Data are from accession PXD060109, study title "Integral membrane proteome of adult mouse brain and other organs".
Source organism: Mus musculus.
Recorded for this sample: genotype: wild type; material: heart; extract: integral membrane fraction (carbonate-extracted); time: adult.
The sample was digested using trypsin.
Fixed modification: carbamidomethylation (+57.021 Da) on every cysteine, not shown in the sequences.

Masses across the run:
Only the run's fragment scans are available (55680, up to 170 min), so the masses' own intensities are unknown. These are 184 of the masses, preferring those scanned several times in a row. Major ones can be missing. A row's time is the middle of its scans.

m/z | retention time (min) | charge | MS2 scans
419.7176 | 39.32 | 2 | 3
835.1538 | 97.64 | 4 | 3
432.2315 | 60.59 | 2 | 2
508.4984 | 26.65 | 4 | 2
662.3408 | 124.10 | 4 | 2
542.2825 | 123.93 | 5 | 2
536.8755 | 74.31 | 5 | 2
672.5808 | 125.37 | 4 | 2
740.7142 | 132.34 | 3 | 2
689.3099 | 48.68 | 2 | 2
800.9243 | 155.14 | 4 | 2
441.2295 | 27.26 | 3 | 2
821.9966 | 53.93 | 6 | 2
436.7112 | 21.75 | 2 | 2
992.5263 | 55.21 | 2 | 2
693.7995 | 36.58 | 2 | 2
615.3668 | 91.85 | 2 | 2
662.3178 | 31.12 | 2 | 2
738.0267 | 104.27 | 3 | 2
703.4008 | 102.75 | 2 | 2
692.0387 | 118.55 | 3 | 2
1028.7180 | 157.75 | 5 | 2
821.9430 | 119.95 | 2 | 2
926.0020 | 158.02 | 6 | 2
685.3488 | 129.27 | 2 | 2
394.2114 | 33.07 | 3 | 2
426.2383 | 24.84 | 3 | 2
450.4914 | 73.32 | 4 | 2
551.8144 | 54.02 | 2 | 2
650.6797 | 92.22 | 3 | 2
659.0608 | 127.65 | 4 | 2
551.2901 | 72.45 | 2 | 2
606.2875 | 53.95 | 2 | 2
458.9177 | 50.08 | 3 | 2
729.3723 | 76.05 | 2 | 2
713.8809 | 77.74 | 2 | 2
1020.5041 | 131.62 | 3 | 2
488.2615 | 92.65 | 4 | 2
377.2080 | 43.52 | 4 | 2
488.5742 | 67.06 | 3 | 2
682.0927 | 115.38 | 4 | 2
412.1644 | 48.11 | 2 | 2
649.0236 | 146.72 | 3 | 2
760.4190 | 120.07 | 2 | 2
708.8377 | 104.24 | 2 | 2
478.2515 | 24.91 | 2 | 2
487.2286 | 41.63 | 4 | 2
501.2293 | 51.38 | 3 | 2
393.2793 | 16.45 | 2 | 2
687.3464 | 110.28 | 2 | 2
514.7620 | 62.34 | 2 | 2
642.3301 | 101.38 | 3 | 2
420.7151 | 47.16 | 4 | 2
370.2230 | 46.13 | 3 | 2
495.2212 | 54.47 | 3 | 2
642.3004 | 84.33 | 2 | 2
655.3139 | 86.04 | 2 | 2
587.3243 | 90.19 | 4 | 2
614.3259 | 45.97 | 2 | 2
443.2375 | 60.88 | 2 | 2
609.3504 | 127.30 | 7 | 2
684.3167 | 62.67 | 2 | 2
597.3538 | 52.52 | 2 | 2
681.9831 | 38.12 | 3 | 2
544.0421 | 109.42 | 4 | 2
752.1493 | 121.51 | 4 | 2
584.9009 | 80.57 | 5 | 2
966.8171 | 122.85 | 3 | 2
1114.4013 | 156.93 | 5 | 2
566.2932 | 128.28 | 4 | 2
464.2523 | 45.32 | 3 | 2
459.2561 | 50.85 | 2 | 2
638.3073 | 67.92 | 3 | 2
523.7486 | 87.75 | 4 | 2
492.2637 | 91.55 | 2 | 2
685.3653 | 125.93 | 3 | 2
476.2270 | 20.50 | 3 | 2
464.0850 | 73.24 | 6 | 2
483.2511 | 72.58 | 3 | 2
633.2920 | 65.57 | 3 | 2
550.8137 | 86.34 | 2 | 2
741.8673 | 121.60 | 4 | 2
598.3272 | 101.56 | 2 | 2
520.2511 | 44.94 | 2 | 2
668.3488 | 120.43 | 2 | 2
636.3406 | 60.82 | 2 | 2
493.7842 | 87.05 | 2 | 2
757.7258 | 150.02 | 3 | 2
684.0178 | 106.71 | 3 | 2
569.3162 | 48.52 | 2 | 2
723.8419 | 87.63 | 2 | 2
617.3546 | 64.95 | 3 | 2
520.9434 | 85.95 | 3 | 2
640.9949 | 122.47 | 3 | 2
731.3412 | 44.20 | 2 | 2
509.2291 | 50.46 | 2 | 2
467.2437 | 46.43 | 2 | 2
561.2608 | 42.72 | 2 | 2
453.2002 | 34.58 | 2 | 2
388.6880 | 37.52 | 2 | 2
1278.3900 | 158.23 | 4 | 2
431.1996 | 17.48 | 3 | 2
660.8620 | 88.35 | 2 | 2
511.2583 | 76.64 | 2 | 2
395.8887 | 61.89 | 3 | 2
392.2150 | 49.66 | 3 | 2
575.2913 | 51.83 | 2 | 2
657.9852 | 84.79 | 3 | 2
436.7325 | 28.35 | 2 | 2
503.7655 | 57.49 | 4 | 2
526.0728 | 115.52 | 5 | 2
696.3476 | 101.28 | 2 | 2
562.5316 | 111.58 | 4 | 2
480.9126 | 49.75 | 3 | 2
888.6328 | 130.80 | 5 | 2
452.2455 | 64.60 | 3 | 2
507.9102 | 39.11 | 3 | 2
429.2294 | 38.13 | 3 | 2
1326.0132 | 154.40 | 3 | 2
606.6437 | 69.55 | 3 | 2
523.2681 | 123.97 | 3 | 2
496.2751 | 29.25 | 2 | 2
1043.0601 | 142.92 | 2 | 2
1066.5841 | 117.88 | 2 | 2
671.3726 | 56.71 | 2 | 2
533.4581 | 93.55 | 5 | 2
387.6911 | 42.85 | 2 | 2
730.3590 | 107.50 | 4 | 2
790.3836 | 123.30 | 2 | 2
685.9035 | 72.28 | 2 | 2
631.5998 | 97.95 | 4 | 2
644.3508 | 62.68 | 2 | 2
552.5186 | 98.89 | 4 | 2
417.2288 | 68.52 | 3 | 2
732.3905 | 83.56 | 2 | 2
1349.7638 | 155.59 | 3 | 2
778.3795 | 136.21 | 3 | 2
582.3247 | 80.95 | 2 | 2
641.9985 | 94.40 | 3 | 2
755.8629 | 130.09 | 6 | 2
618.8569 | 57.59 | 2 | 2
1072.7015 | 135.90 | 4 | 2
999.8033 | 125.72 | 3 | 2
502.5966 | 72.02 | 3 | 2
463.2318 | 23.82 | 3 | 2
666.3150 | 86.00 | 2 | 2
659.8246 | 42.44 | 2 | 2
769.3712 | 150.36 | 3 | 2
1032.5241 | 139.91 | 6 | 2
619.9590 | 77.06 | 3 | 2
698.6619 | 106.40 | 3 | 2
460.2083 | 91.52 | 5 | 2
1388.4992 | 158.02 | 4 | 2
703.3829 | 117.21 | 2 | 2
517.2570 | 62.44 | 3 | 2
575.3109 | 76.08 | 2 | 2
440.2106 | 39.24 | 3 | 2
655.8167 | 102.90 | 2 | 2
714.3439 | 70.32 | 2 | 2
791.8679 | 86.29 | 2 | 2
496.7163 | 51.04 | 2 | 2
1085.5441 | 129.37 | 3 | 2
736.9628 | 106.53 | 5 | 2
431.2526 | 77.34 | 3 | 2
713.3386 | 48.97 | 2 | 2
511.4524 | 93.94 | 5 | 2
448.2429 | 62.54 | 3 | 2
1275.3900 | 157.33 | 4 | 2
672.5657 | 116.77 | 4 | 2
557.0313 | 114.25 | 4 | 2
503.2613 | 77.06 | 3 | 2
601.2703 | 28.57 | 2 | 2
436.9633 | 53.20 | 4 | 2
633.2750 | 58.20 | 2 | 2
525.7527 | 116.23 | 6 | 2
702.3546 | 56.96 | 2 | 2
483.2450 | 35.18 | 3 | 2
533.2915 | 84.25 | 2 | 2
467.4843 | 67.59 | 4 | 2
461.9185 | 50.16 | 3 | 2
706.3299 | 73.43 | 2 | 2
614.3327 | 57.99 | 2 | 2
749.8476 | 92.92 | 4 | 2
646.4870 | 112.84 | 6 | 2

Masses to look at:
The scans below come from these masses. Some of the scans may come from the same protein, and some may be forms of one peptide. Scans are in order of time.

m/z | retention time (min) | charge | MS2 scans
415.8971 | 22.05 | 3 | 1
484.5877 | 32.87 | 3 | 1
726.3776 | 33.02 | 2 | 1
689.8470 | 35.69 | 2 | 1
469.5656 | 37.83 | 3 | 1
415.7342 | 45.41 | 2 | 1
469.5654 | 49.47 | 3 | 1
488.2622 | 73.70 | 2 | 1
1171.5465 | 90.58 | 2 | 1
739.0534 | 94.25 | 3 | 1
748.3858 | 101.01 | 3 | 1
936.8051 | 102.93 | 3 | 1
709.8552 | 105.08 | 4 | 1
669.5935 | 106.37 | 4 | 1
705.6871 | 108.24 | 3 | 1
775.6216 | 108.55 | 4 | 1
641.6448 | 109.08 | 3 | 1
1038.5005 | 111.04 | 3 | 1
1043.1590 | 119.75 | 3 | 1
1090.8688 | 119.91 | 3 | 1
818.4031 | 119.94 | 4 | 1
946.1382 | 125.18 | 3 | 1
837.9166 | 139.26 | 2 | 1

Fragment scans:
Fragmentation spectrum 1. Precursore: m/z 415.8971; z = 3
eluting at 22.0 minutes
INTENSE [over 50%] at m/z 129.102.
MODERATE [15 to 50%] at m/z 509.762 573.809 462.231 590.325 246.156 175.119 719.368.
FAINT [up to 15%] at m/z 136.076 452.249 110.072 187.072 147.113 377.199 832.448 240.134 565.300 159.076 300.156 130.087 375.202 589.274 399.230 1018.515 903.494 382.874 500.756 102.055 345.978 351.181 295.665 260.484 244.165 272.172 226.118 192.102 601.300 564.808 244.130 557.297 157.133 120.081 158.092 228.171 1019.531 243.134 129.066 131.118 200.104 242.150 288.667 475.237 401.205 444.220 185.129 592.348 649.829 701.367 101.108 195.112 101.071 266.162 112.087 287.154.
Annotation: 101.108 imm. K, 102.055 imm. E, 112.087 imm. R-NH3, 157.133 internal AL-CO, 158.092 y1-NH3, 159.076 internal DA-CO, 175.119 y1, 185.129 internal AL, 187.072 internal DA, 228.171 b2, 243.134 internal LE, 244.130 internal KD, 246.156 y2, 287.154 y5-NH3^2, 295.665 y5^2, 300.156 internal DAL, 351.181 y6-H2O^2, 375.202 y3, 382.874 y10^3, 444.220 y4-H2O, 452.249 y8^2, 462.231 y4, 500.756 y9-H2O^2, 509.762 y9^2, 564.808 y10-H2O^2, 565.300 y10-NH3^2, 573.809 y10^2, 590.325 y5, 719.368 y6, 832.448 y7, 903.494 y8, 1018.515 y9
Possible peptides:
#1 VKDALEKSEAR | confident

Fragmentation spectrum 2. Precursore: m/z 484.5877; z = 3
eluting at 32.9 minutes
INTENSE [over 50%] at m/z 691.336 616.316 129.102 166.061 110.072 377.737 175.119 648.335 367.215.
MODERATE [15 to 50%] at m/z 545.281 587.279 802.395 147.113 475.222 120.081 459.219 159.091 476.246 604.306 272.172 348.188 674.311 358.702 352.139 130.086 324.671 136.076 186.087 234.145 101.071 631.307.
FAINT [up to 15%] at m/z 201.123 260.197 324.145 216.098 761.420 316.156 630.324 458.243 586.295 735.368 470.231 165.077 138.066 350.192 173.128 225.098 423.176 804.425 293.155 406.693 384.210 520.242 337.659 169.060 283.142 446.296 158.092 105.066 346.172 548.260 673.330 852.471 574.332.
Annotation: 101.071 imm. Q, 120.081 imm. F, 129.102 b2^2, 130.086 y1-NH3, 147.113 y1, 173.128 internal IS-CO, 201.123 internal IS, 216.098 internal SQ, 234.145 y2, 316.156 b5-NH3^2, 324.671 b5^2, 337.659 y6-NH3^2, 346.172 y6^2, 348.188 y3, 459.219 y4-NH3, 476.246 y4, 520.242 internal KEFD, 586.295 y5-H2O, 587.279 y5-NH3, 604.306 y5, 630.324 b5-H2O, 631.307 b5-NH3, 648.335 b5, 673.330 y6-H2O, 674.311 y6-NH3, 691.336 y6, 761.420 b6, 804.425 y7
Possible peptides:
#1 KKEFDISQQNSK | confident

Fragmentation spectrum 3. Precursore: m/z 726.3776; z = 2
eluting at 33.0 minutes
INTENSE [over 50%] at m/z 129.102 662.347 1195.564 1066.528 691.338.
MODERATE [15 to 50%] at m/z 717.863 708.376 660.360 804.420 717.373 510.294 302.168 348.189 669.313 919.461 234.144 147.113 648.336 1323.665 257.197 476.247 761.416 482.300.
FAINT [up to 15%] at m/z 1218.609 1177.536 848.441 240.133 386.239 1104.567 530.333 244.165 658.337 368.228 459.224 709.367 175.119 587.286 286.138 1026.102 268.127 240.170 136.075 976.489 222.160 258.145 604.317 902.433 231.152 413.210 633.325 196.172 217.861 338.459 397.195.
Same neutral mass as scan 2, in a different charge state and at about the same time. Shared peaks include that scan's b5, b6, y1, y2, y3, y4, y6 and y7.
Annotation: 129.102 y1-H2O, 147.113 y1, 234.144 y2, 240.133 internal KE-H2O, 240.170 b2-NH3, 257.197 b2, 258.145 internal KE, 348.189 y3, 368.228 b3-H2O, 386.239 b3, 459.224 y4-NH3, 476.247 y4, 587.286 y5-NH3, 648.336 b5, 691.338 y6, 717.373 precursor-H2O^2, 717.863 precursor-NH3^2, 761.416 b6, 804.420 y7, 848.441 b7, 1066.528 y9, 1104.567 b9, 1177.536 y10-H2O, 1195.564 y10, 1218.609 b10, 1323.665 y11
Possible peptides:
#1 KKEFDISQQNSK | confident

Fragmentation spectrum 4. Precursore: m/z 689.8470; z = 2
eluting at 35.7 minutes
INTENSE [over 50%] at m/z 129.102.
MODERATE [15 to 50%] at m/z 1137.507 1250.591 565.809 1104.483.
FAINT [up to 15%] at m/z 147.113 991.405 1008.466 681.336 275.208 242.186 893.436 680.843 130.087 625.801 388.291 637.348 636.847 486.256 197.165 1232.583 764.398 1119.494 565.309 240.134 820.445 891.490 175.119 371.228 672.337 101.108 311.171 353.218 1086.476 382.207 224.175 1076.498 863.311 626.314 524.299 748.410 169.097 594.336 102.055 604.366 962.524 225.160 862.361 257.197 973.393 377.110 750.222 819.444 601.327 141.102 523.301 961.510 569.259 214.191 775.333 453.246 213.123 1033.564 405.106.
Annotation: 101.108 a1, 102.055 imm. E, 129.102 y1-H2O, 130.087 y1-NH3, 147.113 y1, 214.191 a2, 224.175 b2-H2O, 225.160 b2-NH3, 242.186 b2, 257.197 y2-H2O, 275.208 y2, 353.218 b3-H2O, 371.228 b3, 377.110 internal ECS, 388.291 y3, 405.106 internal DEC, 486.256 b4, 569.259 y9^2, 604.366 y5, 625.801 y10^2, 680.843 precursor-H2O^2, 681.336 precursor-NH3^2, 764.398 y6, 775.333 b6, 862.361 b7, 893.436 y7, 973.393 b8-H2O, 991.405 b8, 1008.466 y8, 1076.498 a9, 1086.476 b9-H2O, 1104.483 b9, 1119.494 y9-H2O, 1137.507 y9, 1232.583 b10, 1250.591 y10
Possible peptides:
#1 KLEDECSELKK | confident

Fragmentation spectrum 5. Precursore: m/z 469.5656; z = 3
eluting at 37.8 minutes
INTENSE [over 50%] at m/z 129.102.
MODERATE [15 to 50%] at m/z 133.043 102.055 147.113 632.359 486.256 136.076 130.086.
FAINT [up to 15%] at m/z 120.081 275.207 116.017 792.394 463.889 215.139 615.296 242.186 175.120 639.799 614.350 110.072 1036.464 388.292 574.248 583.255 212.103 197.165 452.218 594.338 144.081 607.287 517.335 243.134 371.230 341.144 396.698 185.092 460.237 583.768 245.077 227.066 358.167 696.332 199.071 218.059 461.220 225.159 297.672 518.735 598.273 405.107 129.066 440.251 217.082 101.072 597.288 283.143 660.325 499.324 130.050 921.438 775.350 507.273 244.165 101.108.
Relative to scan 4, this peptide measures about 28.00 Da heavier. Shared peaks include scan 4's b2, b3, b4, y1, y2 and y3. Moved by the same mass, divided by the ion's charge: scan 4's y5 to 632.359, y6 to 792.394, y7 to 921.438, y8 to 1036.464, y9^2 to 583.255.
Annotation: 101.108 a1, 102.055 imm. E, 129.102 y1-H2O, 130.086 y1-NH3, 133.043 imm. C(cam), 147.113 y1, 215.139 internal LE-CO, 217.082 internal ED-CO, 225.159 b2-NH3, 227.066 internal ED-H2O, 242.186 b2, 243.134 internal LE, 245.077 internal ED, 275.207 y2, 371.230 b3, 388.292 y3, 396.698 y6^2, 405.107 internal DEC, 452.218 y7-H2O^2, 461.220 y7^2, 463.889 precursor-NH3^3, 486.256 b4, 499.324 y4-H2O, 517.335 y4, 518.735 y8^2, 574.248 y9-H2O^2, 583.255 y9^2, 597.288 b5-H2O, 598.273 b5-NH3, 614.350 y5-H2O, 615.296 b5, 632.359 y5, 639.799 y10^2, 792.394 y6, 921.438 y7, 1036.464 y8
Possible peptides:
#1 KLEDECS[Formyl]ELKK | probable

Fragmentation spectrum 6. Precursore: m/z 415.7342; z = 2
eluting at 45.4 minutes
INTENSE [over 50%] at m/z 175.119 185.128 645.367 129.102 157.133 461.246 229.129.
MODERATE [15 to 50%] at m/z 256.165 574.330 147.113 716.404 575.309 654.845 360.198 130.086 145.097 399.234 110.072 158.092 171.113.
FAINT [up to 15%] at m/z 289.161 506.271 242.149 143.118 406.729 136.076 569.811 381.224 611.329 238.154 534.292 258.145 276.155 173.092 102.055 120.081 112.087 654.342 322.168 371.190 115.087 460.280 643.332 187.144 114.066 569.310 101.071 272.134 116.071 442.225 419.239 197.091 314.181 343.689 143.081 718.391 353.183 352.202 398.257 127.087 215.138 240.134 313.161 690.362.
Annotation: 102.055 imm. E, 129.102 y1-H2O, 130.086 y1-NH3, 147.113 y1, 238.154 b2-H2O, 256.165 b2, 258.145 y2-H2O, 276.155 y2, 343.689 y6-NH3^2, 352.202 y6^2, 353.183 b3-H2O, 371.190 b3, 406.729 precursor-H2O^2, 442.225 b4, 460.280 y4, 575.309 y5
Possible peptides:
#1 [Formyl]-VKDALEK | probable

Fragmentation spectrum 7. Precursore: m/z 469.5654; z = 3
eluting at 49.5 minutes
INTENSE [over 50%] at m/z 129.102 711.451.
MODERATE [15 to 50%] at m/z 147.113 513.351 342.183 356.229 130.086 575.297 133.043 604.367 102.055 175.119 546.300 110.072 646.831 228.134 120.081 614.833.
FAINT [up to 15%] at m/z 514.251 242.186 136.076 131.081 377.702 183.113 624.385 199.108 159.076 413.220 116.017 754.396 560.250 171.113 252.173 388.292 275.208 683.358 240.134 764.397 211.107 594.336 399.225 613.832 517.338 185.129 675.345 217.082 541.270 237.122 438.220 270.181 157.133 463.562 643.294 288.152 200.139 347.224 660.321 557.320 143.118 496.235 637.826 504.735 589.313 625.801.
The same precursor as scan 5, but 12 min later. A modification may sit on another residue here, which would move the fragments between the two sites. The peaks in common include scan 5's y1, y2, y3 and y4.
Annotation: 102.055 imm. E, 129.102 a1, 130.086 y1-NH3, 133.043 imm. C(cam), 147.113 y1, 242.186 a2, 252.173 b2-H2O, 270.181 b2, 275.208 y2, 388.292 y3, 399.225 b3, 438.220 y7-H2O^2, 463.562 precursor-H2O^3, 496.235 b4-H2O, 504.735 y8^2, 514.251 b4, 517.338 y4, 560.250 y9-H2O^2, 604.367 y5, 625.801 y10^2, 643.294 b5, 764.397 y6
Possible peptides:
#1 [Formyl]-KLEDECSELKK | probable

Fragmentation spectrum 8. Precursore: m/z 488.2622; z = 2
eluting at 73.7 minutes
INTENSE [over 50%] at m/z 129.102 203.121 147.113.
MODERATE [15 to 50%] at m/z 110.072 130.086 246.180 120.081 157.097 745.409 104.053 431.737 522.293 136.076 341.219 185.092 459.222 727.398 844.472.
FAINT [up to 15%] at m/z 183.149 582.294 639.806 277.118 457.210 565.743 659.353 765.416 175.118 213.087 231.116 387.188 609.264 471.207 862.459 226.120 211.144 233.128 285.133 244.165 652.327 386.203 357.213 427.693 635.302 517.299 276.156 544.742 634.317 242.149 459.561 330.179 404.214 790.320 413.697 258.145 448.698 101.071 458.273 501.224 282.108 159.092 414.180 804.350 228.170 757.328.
Annotation: 101.071 imm. Q, 104.053 imm. M, 129.102 y1-H2O, 130.086 y1-NH3, 147.113 y1, 203.121 a2, 231.116 b2, 258.145 y2-H2O, 276.156 y2, 386.203 y3-H2O, 387.188 y3-NH3, 404.214 y3, 517.299 y4, 727.398 y6-H2O, 745.409 y6, 844.472 y7
Possible peptides:
#1 MVS[Formyl]LLQEK | probable

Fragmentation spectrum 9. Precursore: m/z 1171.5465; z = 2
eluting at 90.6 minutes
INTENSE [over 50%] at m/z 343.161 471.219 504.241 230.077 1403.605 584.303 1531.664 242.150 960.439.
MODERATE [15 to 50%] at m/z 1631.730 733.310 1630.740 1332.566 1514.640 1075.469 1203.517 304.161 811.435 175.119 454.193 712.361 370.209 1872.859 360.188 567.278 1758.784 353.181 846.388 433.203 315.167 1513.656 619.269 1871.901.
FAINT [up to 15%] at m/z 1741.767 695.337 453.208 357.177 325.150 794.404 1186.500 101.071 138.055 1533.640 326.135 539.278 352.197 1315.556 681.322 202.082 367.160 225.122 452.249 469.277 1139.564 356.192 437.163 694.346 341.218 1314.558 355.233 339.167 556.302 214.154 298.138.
Annotation: 101.071 imm. Q, 175.119 y1, 202.082 a2, 214.154 internal LQ-CO, 230.077 b2, 242.150 internal LQ, 304.161 y2, 315.167 a3, 325.150 b3-H2O, 326.135 b3-NH3, 341.218 internal LQV, 343.161 b3, 355.233 internal LQL, 356.192 internal QVQ, 357.177 internal DLQ, 370.209 internal QLQ, 433.203 y3, 453.208 b4-H2O, 454.193 b4-NH3, 469.277 internal QLQV, 471.219 b4, 504.241 y4, 567.278 b5-NH3, 584.303 b5, 619.269 y5, 694.346 b6-H2O, 695.337 b6-NH3, 712.361 b6, 733.310 y6, 794.404 b7-NH3, 811.435 b7, 846.388 y7, 960.439 y8, 1075.469 y9, 1139.564 b10, 1186.500 y10-NH3, 1203.517 y10, 1314.558 y11-H2O, 1315.556 y11-H2O M+1, 1332.566 y11, 1403.605 y12, 1513.656 y13-H2O, 1514.640 y13-NH3, 1531.664 y13, 1630.740 y14, 1631.730 y14 M+1, 1741.767 y15-NH3, 1758.784 y15
Possible peptides:
#1 NDLQLQVQAEQDNLNDAEER | confident

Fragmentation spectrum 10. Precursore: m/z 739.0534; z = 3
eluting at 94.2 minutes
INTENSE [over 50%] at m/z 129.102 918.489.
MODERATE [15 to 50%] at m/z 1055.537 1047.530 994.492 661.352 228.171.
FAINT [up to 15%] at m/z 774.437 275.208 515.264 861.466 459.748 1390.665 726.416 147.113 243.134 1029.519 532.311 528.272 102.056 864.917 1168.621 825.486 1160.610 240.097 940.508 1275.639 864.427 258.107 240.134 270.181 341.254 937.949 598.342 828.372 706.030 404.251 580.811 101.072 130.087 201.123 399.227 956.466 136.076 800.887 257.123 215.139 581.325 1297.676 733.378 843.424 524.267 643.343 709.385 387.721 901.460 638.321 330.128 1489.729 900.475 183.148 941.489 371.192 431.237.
Annotation: 101.072 imm. Q, 102.056 imm. E, 129.102 y1-H2O, 130.087 y1-NH3, 147.113 y1, 201.123 internal SL, 215.139 internal LE-CO, 228.171 b2, 240.097 internal EQ-H2O, 243.134 internal LE, 257.123 internal QQ, 258.107 internal EQ, 275.208 y2, 330.128 internal VDD, 341.254 b3, 371.192 internal LEQ, 387.721 y6^2, 404.251 y3, 431.237 y7^2, 459.748 y8^2, 515.264 y9-H2O^2, 524.267 y9^2, 528.272 b9^2, 532.311 y4, 580.811 y10^2, 581.325 b5-NH3, 638.321 y11^2, 643.343 y5-H2O, 661.352 y5, 706.030 y18^3, 709.385 b6-NH3, 726.416 b6, 733.378 precursor-NH3^3, 774.437 y6, 800.887 y14-NH3^2, 825.486 b7, 861.466 y7, 864.427 y15-H2O^2, 864.917 y15-NH3^2, 900.475 y8-H2O, 901.460 y8-NH3, 918.489 y8, 937.949 y16^2, 940.508 b8, 994.492 y17^2, 1029.519 y9-H2O, 1047.530 y9, 1055.537 b9, 1160.610 y10, 1168.621 b10, 1275.639 y11, 1297.676 b11, 1390.665 y12, 1489.729 y13
Possible peptides:
#1 VKLEQQVDDLEGSLEQEKK | confident

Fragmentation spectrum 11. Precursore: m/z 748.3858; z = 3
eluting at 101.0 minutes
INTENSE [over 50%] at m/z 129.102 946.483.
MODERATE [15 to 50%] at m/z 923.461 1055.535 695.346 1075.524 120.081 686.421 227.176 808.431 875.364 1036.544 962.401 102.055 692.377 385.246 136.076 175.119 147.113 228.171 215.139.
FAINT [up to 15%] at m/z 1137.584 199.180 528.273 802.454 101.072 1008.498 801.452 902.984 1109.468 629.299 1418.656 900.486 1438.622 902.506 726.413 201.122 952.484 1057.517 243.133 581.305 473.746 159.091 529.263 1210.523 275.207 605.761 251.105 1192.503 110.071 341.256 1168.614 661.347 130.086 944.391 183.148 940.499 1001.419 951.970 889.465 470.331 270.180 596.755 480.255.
Relative to scan 10, the neutral mass is about 28.00 Da heavier. The peaks in common include scan 10's b6, b8, b9, b9^2, b10, y1, y2 and y5. Moved by the same mass, divided by the ion's charge: that scan's y7 to 889.465, y8 to 946.483, y8^2 to 473.746, y9 to 1075.524, y12 to 1418.656.
Annotation: 101.072 imm. Q, 102.055 imm. E, 129.102 y1-H2O, 130.086 y1-NH3, 147.113 y1, 228.171 b2, 275.207 y2, 341.256 b3, 473.746 y8^2, 528.273 b9^2, 529.263 y9-H2O^2, 661.347 y5, 726.413 b6, 889.465 y7, 940.499 b8, 946.483 y8, 1008.498 y17^2, 1055.535 b9, 1057.517 y9-H2O, 1075.524 y9, 1168.614 b10, 1418.656 y12
Possible peptides:
#1 VKLEQQVDDLEGS[Formyl]LEQEKK | probable

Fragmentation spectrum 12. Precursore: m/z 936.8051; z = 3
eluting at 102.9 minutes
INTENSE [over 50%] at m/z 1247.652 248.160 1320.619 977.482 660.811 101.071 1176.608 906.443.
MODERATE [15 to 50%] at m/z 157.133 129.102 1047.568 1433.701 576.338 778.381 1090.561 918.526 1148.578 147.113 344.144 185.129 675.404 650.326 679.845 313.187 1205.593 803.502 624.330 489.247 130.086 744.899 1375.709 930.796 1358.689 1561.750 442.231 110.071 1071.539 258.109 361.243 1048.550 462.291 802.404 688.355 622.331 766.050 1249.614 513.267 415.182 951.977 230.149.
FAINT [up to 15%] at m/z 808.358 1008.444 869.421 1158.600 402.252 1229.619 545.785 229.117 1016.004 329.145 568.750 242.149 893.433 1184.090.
Annotation: 101.071 imm. Q, 110.071 imm. H, 129.102 y1-H2O, 130.086 y1-NH3, 147.113 y1, 157.133 a2, 185.129 b2, 229.117 internal LD, 230.149 y2-H2O, 242.149 internal LQ, 248.160 y2, 258.109 internal QE, 313.187 b3, 329.145 internal QEA, 344.144 internal LDD, 361.243 y3, 402.252 y7^2, 415.182 internal ALDD, 442.231 b4, 462.291 y4, 489.247 b9^2, 513.267 b5, 545.785 b10^2, 576.338 y5, 622.331 a6, 624.330 y11^2, 650.326 b6, 660.811 b12^2, 675.404 y6, 679.845 y12-NH3^2, 688.355 y12^2, 744.899 y13^2, 778.381 b7, 802.404 y14^2, 803.502 y7, 906.443 b8, 918.526 y8, 930.796 precursor-H2O^3, 951.977 y17^2, 977.482 b9, 1016.004 y18^2, 1047.568 y9, 1071.539 y19-NH3^2, 1090.561 b10, 1148.578 y20^2, 1158.600 y10-H2O, 1176.608 y10, 1184.090 y21^2, 1205.593 b11, 1229.619 y11-H2O, 1247.652 y11, 1320.619 b12, 1358.689 y12-NH3, 1375.709 y12, 1433.701 b13, 1561.750 b14
Possible peptides:
#1 ALQEAHQQALDDLQAEEDKVNTLTK | confident

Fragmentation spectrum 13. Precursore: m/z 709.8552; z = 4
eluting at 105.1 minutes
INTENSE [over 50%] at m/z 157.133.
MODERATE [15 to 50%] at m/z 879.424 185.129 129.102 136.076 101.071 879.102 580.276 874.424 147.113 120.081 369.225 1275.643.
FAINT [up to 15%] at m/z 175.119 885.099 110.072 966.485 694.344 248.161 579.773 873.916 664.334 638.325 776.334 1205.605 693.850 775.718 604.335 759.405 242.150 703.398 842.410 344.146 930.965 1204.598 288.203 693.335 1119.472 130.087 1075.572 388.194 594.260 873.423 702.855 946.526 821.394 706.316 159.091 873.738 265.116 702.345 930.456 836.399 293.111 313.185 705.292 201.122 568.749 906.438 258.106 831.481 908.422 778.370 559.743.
Against scan 12, this peptide measures about 28.00 Da heavier. Recurring here: scan 12's b2, b3, b7, b8, b11, y1 and y2. Shifted by that mass: scan 12's y5 to 604.335, y6 to 703.398, y7 to 831.481, y8 to 946.526, y9 to 1075.572.
Annotation: 101.071 imm. Q, 110.072 imm. H, 129.102 y1-H2O, 130.087 y1-NH3, 147.113 y1, 157.133 a2, 185.129 b2, 248.161 y2, 313.185 b3, 344.146 internal LDD, 604.335 y5, 638.325 y11^2, 693.850 y12-NH3^2, 702.345 y12^2, 703.398 y6, 778.370 b7, 831.481 y7, 873.916 y15^2, 874.424 y15^2 M+1, 906.438 b8, 930.456 y16^2, 930.965 y16^2 M+1, 946.526 y8, 1075.572 y9, 1204.598 y10, 1205.605 b11, 1275.643 y11
Possible peptides:
#1 ALQEAHQQALDDLQAEEDKVNT[Formyl]LTK | likely
#2 ALQEAHQQALDDLQAEEDKVNTLT[Formyl]K | unlikely
Same sequence; the site is what is uncertain.

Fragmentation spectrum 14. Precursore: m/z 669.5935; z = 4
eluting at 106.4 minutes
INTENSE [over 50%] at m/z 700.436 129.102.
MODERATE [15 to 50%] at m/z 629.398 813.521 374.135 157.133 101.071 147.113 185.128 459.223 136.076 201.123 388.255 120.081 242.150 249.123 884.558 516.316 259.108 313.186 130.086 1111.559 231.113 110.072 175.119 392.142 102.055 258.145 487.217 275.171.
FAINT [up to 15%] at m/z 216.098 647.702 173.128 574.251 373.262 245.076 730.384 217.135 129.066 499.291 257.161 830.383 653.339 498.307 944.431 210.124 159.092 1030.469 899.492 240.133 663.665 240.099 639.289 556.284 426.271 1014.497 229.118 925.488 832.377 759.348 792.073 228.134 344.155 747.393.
Annotation: 101.071 imm. Q, 102.055 a1, 120.081 imm. F, 129.102 y1-H2O, 130.086 y1-NH3, 147.113 y1, 157.133 internal AL-CO, 173.128 internal IS-CO, 185.128 internal AL, 201.123 internal IS, 216.098 internal SQ, 229.118 internal DI, 242.150 internal LQ, 245.076 internal ED, 249.123 a2, 257.161 y2-H2O, 258.145 y2-NH3, 259.108 b2-H2O, 275.171 y2, 313.186 internal QAL, 344.155 internal SQQ, 374.135 b3-H2O, 388.255 y3, 392.142 b3, 426.271 internal LALQ, 487.217 b4-H2O, 498.307 y4-H2O, 499.291 y4-NH3, 516.316 y4, 574.251 b5-H2O, 629.398 y5, 700.436 y6, 759.348 b13-NH3^2, 813.521 y7, 832.377 b14^2, 884.558 y8
Possible peptides:
#1 EFDISQQNSKIEDEQALALQLQK | probable

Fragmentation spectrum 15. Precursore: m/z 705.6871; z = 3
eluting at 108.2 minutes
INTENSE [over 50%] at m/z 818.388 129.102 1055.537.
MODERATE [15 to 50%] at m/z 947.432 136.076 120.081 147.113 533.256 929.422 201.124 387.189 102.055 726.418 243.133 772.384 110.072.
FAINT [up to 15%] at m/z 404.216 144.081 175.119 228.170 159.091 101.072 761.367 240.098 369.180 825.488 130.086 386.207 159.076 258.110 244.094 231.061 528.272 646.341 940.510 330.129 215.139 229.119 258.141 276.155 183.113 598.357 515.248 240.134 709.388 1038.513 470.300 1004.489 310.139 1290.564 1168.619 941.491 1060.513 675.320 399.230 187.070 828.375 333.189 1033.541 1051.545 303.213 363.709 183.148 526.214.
Relative to scan 11, this peptide measures about 128.10 Da lighter. Shared peaks include that scan's b2, b6, b8, b9, b9^2, b10 and y1. Shifted by that mass: that scan's y5 to 533.256 (y4 here), y7 to 761.367 (y6 here), y8 to 818.388 (y7 here), y9 to 947.432 (y8 here), y12 to 1290.564 (y11 here).
Annotation: 101.072 imm. Q, 102.055 imm. E, 129.102 y1-H2O, 130.086 y1-NH3, 147.113 y1, 159.076 internal EG-CO, 187.070 internal EG, 201.124 internal DL-CO, 215.139 internal LE-CO, 228.170 b2, 229.119 internal DL, 231.061 internal DD, 240.098 internal EQ-H2O, 243.133 internal LE, 258.110 internal EQ, 276.155 y2, 330.129 internal VDD, 363.709 b6^2, 386.207 y3-H2O, 387.189 y3-NH3, 404.216 y3, 470.300 b4, 515.248 y4-H2O, 528.272 b9^2, 533.256 y4, 598.357 b5, 646.341 y5, 709.388 b6-NH3, 726.418 b6, 761.367 y6, 818.388 y7, 825.488 b7, 929.422 y8-H2O, 940.510 b8, 947.432 y8, 1038.513 b9-NH3, 1055.537 b9, 1060.513 y9, 1168.619 b10, 1290.564 y11
Possible peptides:
#1 VKLEQQVDDLEGS[Formyl]LEQEK | probable

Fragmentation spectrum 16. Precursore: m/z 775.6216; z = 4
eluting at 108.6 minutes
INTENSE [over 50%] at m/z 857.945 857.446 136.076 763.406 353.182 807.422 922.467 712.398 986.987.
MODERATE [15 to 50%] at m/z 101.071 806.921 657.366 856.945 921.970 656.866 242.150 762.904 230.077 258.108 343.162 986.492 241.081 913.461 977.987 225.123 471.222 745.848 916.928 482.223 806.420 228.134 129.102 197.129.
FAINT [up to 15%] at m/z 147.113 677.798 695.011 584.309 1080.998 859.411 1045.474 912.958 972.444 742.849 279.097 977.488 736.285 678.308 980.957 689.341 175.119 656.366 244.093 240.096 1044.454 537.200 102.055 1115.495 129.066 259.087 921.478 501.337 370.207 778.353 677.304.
Compared with scan 9, this peptide measures about 757.38 Da heavier. Shared peaks include that scan's b2, b3, b4 and b5.
Annotation: 101.071 imm. Q, 102.055 imm. E, 129.102 y1-H2O, 147.113 y1, 230.077 b2, 343.162 b3, 471.222 b4, 501.337 y4, 584.309 b5, 745.848 y12^2, 859.411 y14^2, 916.928 y15^2, 921.478 b8-H2O, 922.467 b8-NH3, 972.444 y16-NH3^2, 980.957 y16^2, 1045.474 y17^2, 1080.998 y18^2
Possible peptides:
#1 NDLQLQVQAEQDNLNDAEERCDQLIK | probable

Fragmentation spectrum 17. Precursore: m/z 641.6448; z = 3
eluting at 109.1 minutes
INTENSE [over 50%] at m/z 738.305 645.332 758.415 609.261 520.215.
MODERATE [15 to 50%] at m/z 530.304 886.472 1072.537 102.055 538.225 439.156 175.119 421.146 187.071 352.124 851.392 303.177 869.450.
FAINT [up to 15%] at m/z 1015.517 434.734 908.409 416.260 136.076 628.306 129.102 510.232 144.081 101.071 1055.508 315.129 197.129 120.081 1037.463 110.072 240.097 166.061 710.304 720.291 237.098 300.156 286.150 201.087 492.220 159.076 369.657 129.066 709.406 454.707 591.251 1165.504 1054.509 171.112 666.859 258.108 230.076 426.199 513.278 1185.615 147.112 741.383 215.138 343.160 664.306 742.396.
Annotation: 101.071 imm. Q, 102.055 imm. E, 110.072 imm. H, 159.076 internal AD-CO, 166.061 b1, 171.112 internal VA, 175.119 y1, 187.071 internal AD, 201.087 internal AE, 230.076 internal DN, 237.098 b2, 240.097 internal EQ-H2O, 258.108 internal EQ, 286.150 y2-NH3, 300.156 internal VAE, 303.177 y2, 315.129 internal GEQ, 343.160 internal IDN, 352.124 b3, 369.657 b7^2, 416.260 y3, 421.146 b4-H2O, 426.199 b8^2, 434.734 y7-H2O^2, 439.156 b4, 454.707 b9^2, 510.232 a5, 513.278 y4-NH3, 520.215 b5-H2O, 530.304 y4, 538.225 b5, 591.251 b6-H2O, 609.261 b6, 628.306 y5-NH3, 645.332 y5, 720.291 b7-H2O, 738.305 b7, 741.383 y6-NH3, 758.415 y6, 851.392 b8, 869.450 y7-NH3, 886.472 y7, 908.409 b9, 1015.517 y8, 1055.508 y9-NH3, 1072.537 y9, 1165.504 b11, 1185.615 y10
Possible peptides:
#1 [Formyl]-HADSVAELGEQIDNLQR | probable

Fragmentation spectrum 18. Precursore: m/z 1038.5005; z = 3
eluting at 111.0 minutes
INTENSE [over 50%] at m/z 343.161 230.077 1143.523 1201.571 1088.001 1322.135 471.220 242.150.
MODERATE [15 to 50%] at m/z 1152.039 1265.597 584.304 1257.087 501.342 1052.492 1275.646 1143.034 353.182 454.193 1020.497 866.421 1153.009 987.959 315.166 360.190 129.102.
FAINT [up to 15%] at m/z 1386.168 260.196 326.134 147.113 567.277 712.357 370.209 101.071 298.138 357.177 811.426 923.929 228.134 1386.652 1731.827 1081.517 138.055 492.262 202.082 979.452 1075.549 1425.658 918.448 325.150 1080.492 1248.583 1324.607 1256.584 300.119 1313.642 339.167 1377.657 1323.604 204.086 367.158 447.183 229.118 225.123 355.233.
Annotation: 101.071 imm. Q, 129.102 y1-H2O, 147.113 y1, 202.082 a2, 228.134 internal QV, 229.118 internal DL, 230.077 b2, 242.150 internal LQ, 260.196 y2, 315.166 a3, 325.150 b3-H2O, 326.134 b3-NH3, 343.161 b3, 355.233 internal LQL, 357.177 internal DLQ, 370.209 internal QLQ, 454.193 b4-NH3, 471.220 b4, 501.342 y4, 567.277 b5-NH3, 584.304 b5, 712.357 b6, 811.426 b7, 866.421 y14^2, 923.929 y15^2, 979.452 y16-NH3^2, 987.959 y16^2, 1052.492 y17^2, 1075.549 y8, 1088.001 y18^2, 1143.034 y19-H2O^2, 1143.523 y19-NH3^2, 1152.039 y19^2, 1201.571 y20^2, 1256.584 y21-H2O^2, 1257.087 y21-NH3^2, 1265.597 y21^2, 1275.646 y10, 1313.642 y22-NH3^2, 1322.135 y22^2, 1377.657 y23-NH3^2, 1386.168 y23^2, 1731.827 y14
Possible peptides:
#1 NDLQLQVQAEQDNLNDAEERCD[Methyl]QLIK | unlikely
#2 NDLQLQVQAEQDNLNDAEER[Methyl]CDQLIK | unlikely
#3 NDLQLQVQAEQDNLNDAEE[Methyl]RCDQLIK | unlikely
Same sequence; the site is what is uncertain.

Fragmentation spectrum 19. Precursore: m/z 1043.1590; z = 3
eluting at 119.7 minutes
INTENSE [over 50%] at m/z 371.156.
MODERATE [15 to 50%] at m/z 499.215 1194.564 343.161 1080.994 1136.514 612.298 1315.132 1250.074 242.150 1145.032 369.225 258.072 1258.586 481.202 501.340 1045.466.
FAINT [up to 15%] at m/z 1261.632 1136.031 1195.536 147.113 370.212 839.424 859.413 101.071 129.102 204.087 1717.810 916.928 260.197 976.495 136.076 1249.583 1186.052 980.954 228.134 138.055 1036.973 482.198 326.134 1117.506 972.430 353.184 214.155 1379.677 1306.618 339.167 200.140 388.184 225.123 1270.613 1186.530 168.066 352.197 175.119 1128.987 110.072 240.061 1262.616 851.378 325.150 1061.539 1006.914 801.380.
Against scan 16, this peptide measures about 28.00 Da heavier. Recurring here: scan 16's y1, y4, y14^2, y15^2, y16^2, y17^2 and y18^2. Shifted by that mass: that scan's b2 to 258.072, b3 to 371.156, b4 to 499.215, b5 to 612.298.
Annotation: 101.071 imm. Q, 129.102 y1-H2O, 147.113 y1, 200.140 internal QV-CO, 214.155 internal LQ-CO, 228.134 internal QV, 240.061 b2-H2O, 242.150 internal LQ, 258.072 b2, 260.197 y2, 343.161 a3, 371.156 b3, 481.202 b4-H2O, 499.215 b4, 501.340 y4, 612.298 b5, 839.424 b7, 859.413 y14^2, 916.928 y15^2, 980.954 y16^2, 1036.973 y17-NH3^2, 1045.466 y17^2, 1061.539 y8, 1080.994 y18^2, 1136.514 y19-NH3^2, 1145.032 y19^2, 1186.052 y20-NH3^2, 1194.564 y20^2, 1249.583 y21-H2O^2, 1250.074 y21-NH3^2, 1258.586 y21^2, 1261.632 y10, 1306.618 y22-NH3^2, 1315.132 y22^2, 1717.810 y14
Possible peptides:
#1 [Formyl]-NDLQLQVQAEQDNLNDAEERCDQLIK | likely

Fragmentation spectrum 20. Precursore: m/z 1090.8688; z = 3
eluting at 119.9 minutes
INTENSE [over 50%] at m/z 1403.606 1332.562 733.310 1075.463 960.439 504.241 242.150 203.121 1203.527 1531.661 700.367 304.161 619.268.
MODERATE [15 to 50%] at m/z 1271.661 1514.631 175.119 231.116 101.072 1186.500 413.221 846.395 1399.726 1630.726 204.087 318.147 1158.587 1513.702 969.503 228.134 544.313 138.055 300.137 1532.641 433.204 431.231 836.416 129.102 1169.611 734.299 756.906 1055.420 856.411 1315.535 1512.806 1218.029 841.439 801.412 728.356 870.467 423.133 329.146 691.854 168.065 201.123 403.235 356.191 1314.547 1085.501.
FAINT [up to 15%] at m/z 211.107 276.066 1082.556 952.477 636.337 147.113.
Against scan 9, this peptide measures about 928.51 Da heavier. The peaks in common include scan 9's y7, y8, y9, y10, y11, y12, y13 and y14. Moved by the same mass: scan 9's b2 to 1158.587 (b10 here), b3 to 1271.661 (b11 here), b4 to 1399.726 (b12 here), b5 to 1512.806 (b13 here).
Annotation: 101.072 imm. Q, 175.119 y1, 201.123 internal SL, 203.121 a2, 228.134 internal QV, 231.116 b2, 242.150 internal LQ, 300.137 b3-H2O, 304.161 y2, 318.147 b3, 329.146 internal QAE, 356.191 internal QVQ, 403.235 a4, 413.221 b4-H2O, 431.231 b4, 433.204 y3, 504.241 y4, 544.313 b5, 619.268 y5, 636.337 b11^2, 691.854 b12-NH3^2, 700.367 b12^2, 733.310 y6, 756.906 b13^2, 801.412 b7, 846.395 y7, 870.467 b15^2, 960.439 y8, 1075.463 y9, 1158.587 b10, 1186.500 y10-NH3, 1203.527 y10, 1271.661 b11, 1314.547 y11-H2O, 1315.535 y11-NH3, 1332.562 y11, 1399.726 b12, 1403.606 y12, 1512.806 b13, 1514.631 y13-NH3, 1531.661 y13, 1630.726 y14
Possible peptides:
#1 MVSLLQEKNDLQLQVQAEQDNLNDAEER | confident

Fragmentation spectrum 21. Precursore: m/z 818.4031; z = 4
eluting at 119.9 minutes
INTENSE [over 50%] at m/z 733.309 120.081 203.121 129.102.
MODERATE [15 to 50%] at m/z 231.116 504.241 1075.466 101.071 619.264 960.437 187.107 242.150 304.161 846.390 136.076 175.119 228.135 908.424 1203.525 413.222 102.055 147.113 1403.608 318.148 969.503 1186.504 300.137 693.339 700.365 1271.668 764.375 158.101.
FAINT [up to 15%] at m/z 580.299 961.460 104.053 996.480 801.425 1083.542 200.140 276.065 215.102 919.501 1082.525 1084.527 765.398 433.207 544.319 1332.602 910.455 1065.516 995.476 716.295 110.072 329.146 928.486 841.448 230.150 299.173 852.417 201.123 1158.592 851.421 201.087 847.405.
The same neutral mass as scan 20, at another charge and at about the same time. Shared peaks include that scan's y4, y5, y6, y7, y8, y9, y10 and y12.
Annotation: 101.071 imm. Q, 102.055 imm. E, 104.053 imm. M, 175.119 y1, 187.107 internal VS, 200.140 internal QV-CO, 201.087 internal AE, 201.123 internal SL, 203.121 a2, 228.135 internal QV, 231.116 b2, 242.150 internal LQ, 299.173 internal VQA, 300.137 b3-H2O, 304.161 y2, 318.148 b3, 329.146 internal QAE, 413.222 b4-H2O, 433.207 y3, 504.241 y4, 544.319 b5, 619.264 y5, 700.365 b12^2, 733.309 y6, 801.425 b7, 846.390 y7, 960.437 y8, 1075.466 y9, 1158.592 b10, 1186.504 y10-NH3, 1203.525 y10, 1271.668 b11, 1403.608 y12
Possible peptides:
#1 MVSLLQEKNDLQLQVQAEQDNLNDAEER | confident

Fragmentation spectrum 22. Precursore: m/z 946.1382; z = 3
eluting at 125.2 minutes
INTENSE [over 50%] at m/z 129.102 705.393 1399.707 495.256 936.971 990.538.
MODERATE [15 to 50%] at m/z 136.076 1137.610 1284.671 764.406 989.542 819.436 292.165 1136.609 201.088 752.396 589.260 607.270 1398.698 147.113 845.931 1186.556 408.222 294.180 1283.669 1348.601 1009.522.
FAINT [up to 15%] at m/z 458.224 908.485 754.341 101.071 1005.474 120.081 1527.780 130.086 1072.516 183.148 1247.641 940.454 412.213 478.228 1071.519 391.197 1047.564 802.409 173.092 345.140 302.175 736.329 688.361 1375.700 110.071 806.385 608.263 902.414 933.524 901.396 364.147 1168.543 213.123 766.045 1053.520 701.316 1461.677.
Annotation: none
Possible peptides: unassigned

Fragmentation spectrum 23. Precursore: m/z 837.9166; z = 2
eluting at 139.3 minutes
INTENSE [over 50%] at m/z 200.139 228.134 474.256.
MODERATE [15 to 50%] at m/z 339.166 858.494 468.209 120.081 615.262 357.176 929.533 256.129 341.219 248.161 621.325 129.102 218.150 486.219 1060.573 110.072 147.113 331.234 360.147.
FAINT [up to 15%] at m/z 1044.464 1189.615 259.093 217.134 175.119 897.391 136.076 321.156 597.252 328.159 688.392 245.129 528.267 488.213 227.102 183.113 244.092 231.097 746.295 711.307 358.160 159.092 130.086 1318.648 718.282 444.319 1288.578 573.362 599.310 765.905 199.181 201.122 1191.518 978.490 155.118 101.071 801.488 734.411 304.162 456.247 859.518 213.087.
Annotation: 129.102 y1-H2O, 130.086 y1-NH3, 147.113 y1, 200.139 y2-H2O, 201.122 y2-NH3, 213.087 internal TE-H2O, 218.150 y2, 228.134 a2, 231.097 internal TE, 256.129 b2, 259.093 internal EE, 331.234 y3, 339.166 b3-H2O, 357.176 b3, 358.160 internal LDE, 444.319 y4, 468.209 b4-H2O, 486.219 b4, 573.362 y5, 597.252 b5-H2O, 615.262 b5, 688.392 y6, 746.295 b6, 858.494 y8, 929.533 y9, 1060.573 y10, 1189.615 y11, 1318.648 y12
Possible peptides:
#1 [Formyl]-NLTEEMAGLDEIIAK | probable

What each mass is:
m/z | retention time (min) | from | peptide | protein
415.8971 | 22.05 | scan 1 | VKDALEKSEAR | Myh6 (or a close relative)
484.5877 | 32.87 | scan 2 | KKEFDISQQNSK | Myh6
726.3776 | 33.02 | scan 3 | KKEFDISQQNSK | Myh6
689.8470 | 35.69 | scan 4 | KLEDECSELKK | Myh6 (or a close relative)
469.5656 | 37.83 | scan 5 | KLEDECS[Formyl]ELKK | Myh6 (or a close relative)
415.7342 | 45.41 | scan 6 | [Formyl]-VKDALEK | Myh6 (or a close relative)
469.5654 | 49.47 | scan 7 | [Formyl]-KLEDECSELKK | Myh6 (or a close relative)
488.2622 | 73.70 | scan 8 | MVS[Formyl]LLQEK | Myh6 (or a close relative)
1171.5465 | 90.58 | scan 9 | NDLQLQVQAEQDNLNDAEER | Myh6
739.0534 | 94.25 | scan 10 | VKLEQQVDDLEGSLEQEKK | Myh6 (or a close relative)
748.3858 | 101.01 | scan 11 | VKLEQQVDDLEGS[Formyl]LEQEKK | Myh6 (or a close relative)
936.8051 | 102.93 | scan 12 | ALQEAHQQALDDLQAEEDKVNTLTK | Myh6 (or a close relative)
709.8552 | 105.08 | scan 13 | ALQEAHQQALDDLQAEEDKVNT[Formyl]LTK (site uncertain) | Myh6 (or a close relative)
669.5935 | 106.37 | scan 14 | EFDISQQNSKIEDEQALALQLQK | Myh6
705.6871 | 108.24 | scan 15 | VKLEQQVDDLEGS[Formyl]LEQEK | Myh6 (or a close relative)
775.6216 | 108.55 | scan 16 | NDLQLQVQAEQDNLNDAEERCDQLIK | Myh6
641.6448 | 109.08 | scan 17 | [Formyl]-HADSVAELGEQIDNLQR | Myh6 (or a close relative)
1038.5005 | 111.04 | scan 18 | NDLQLQVQAEQDNLNDAEERCD[Methyl]QLIK (site uncertain) | Myh6
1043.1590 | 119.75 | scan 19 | [Formyl]-NDLQLQVQAEQDNLNDAEERCDQLIK (uncertain) | Myh6, if the peptide is right
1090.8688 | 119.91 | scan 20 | MVSLLQEKNDLQLQVQAEQDNLNDAEER | Myh6
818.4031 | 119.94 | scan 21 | MVSLLQEKNDLQLQVQAEQDNLNDAEER | Myh6
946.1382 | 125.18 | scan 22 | no label | -
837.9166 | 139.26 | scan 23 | [Formyl]-NLTEEMAGLDEIIAK | Myh6

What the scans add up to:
- Scans 1, 2, 3, 4, 5, 6, 7, 8, 9, 10, 11, 12, 13, 14, 15, 16, 17, 18, 20, 21 and 23: 14 peptides of Myosin-6 (Myh6, Q02566). These scans cover residues 861-871, 879-912, 944-954, 979-993, 1000-1024, 1027-1045, 1084-1108 and 1198-1214 of its 1938 residues. 8 of the peptides could also come from a close relative. Scan 19 may belong here too.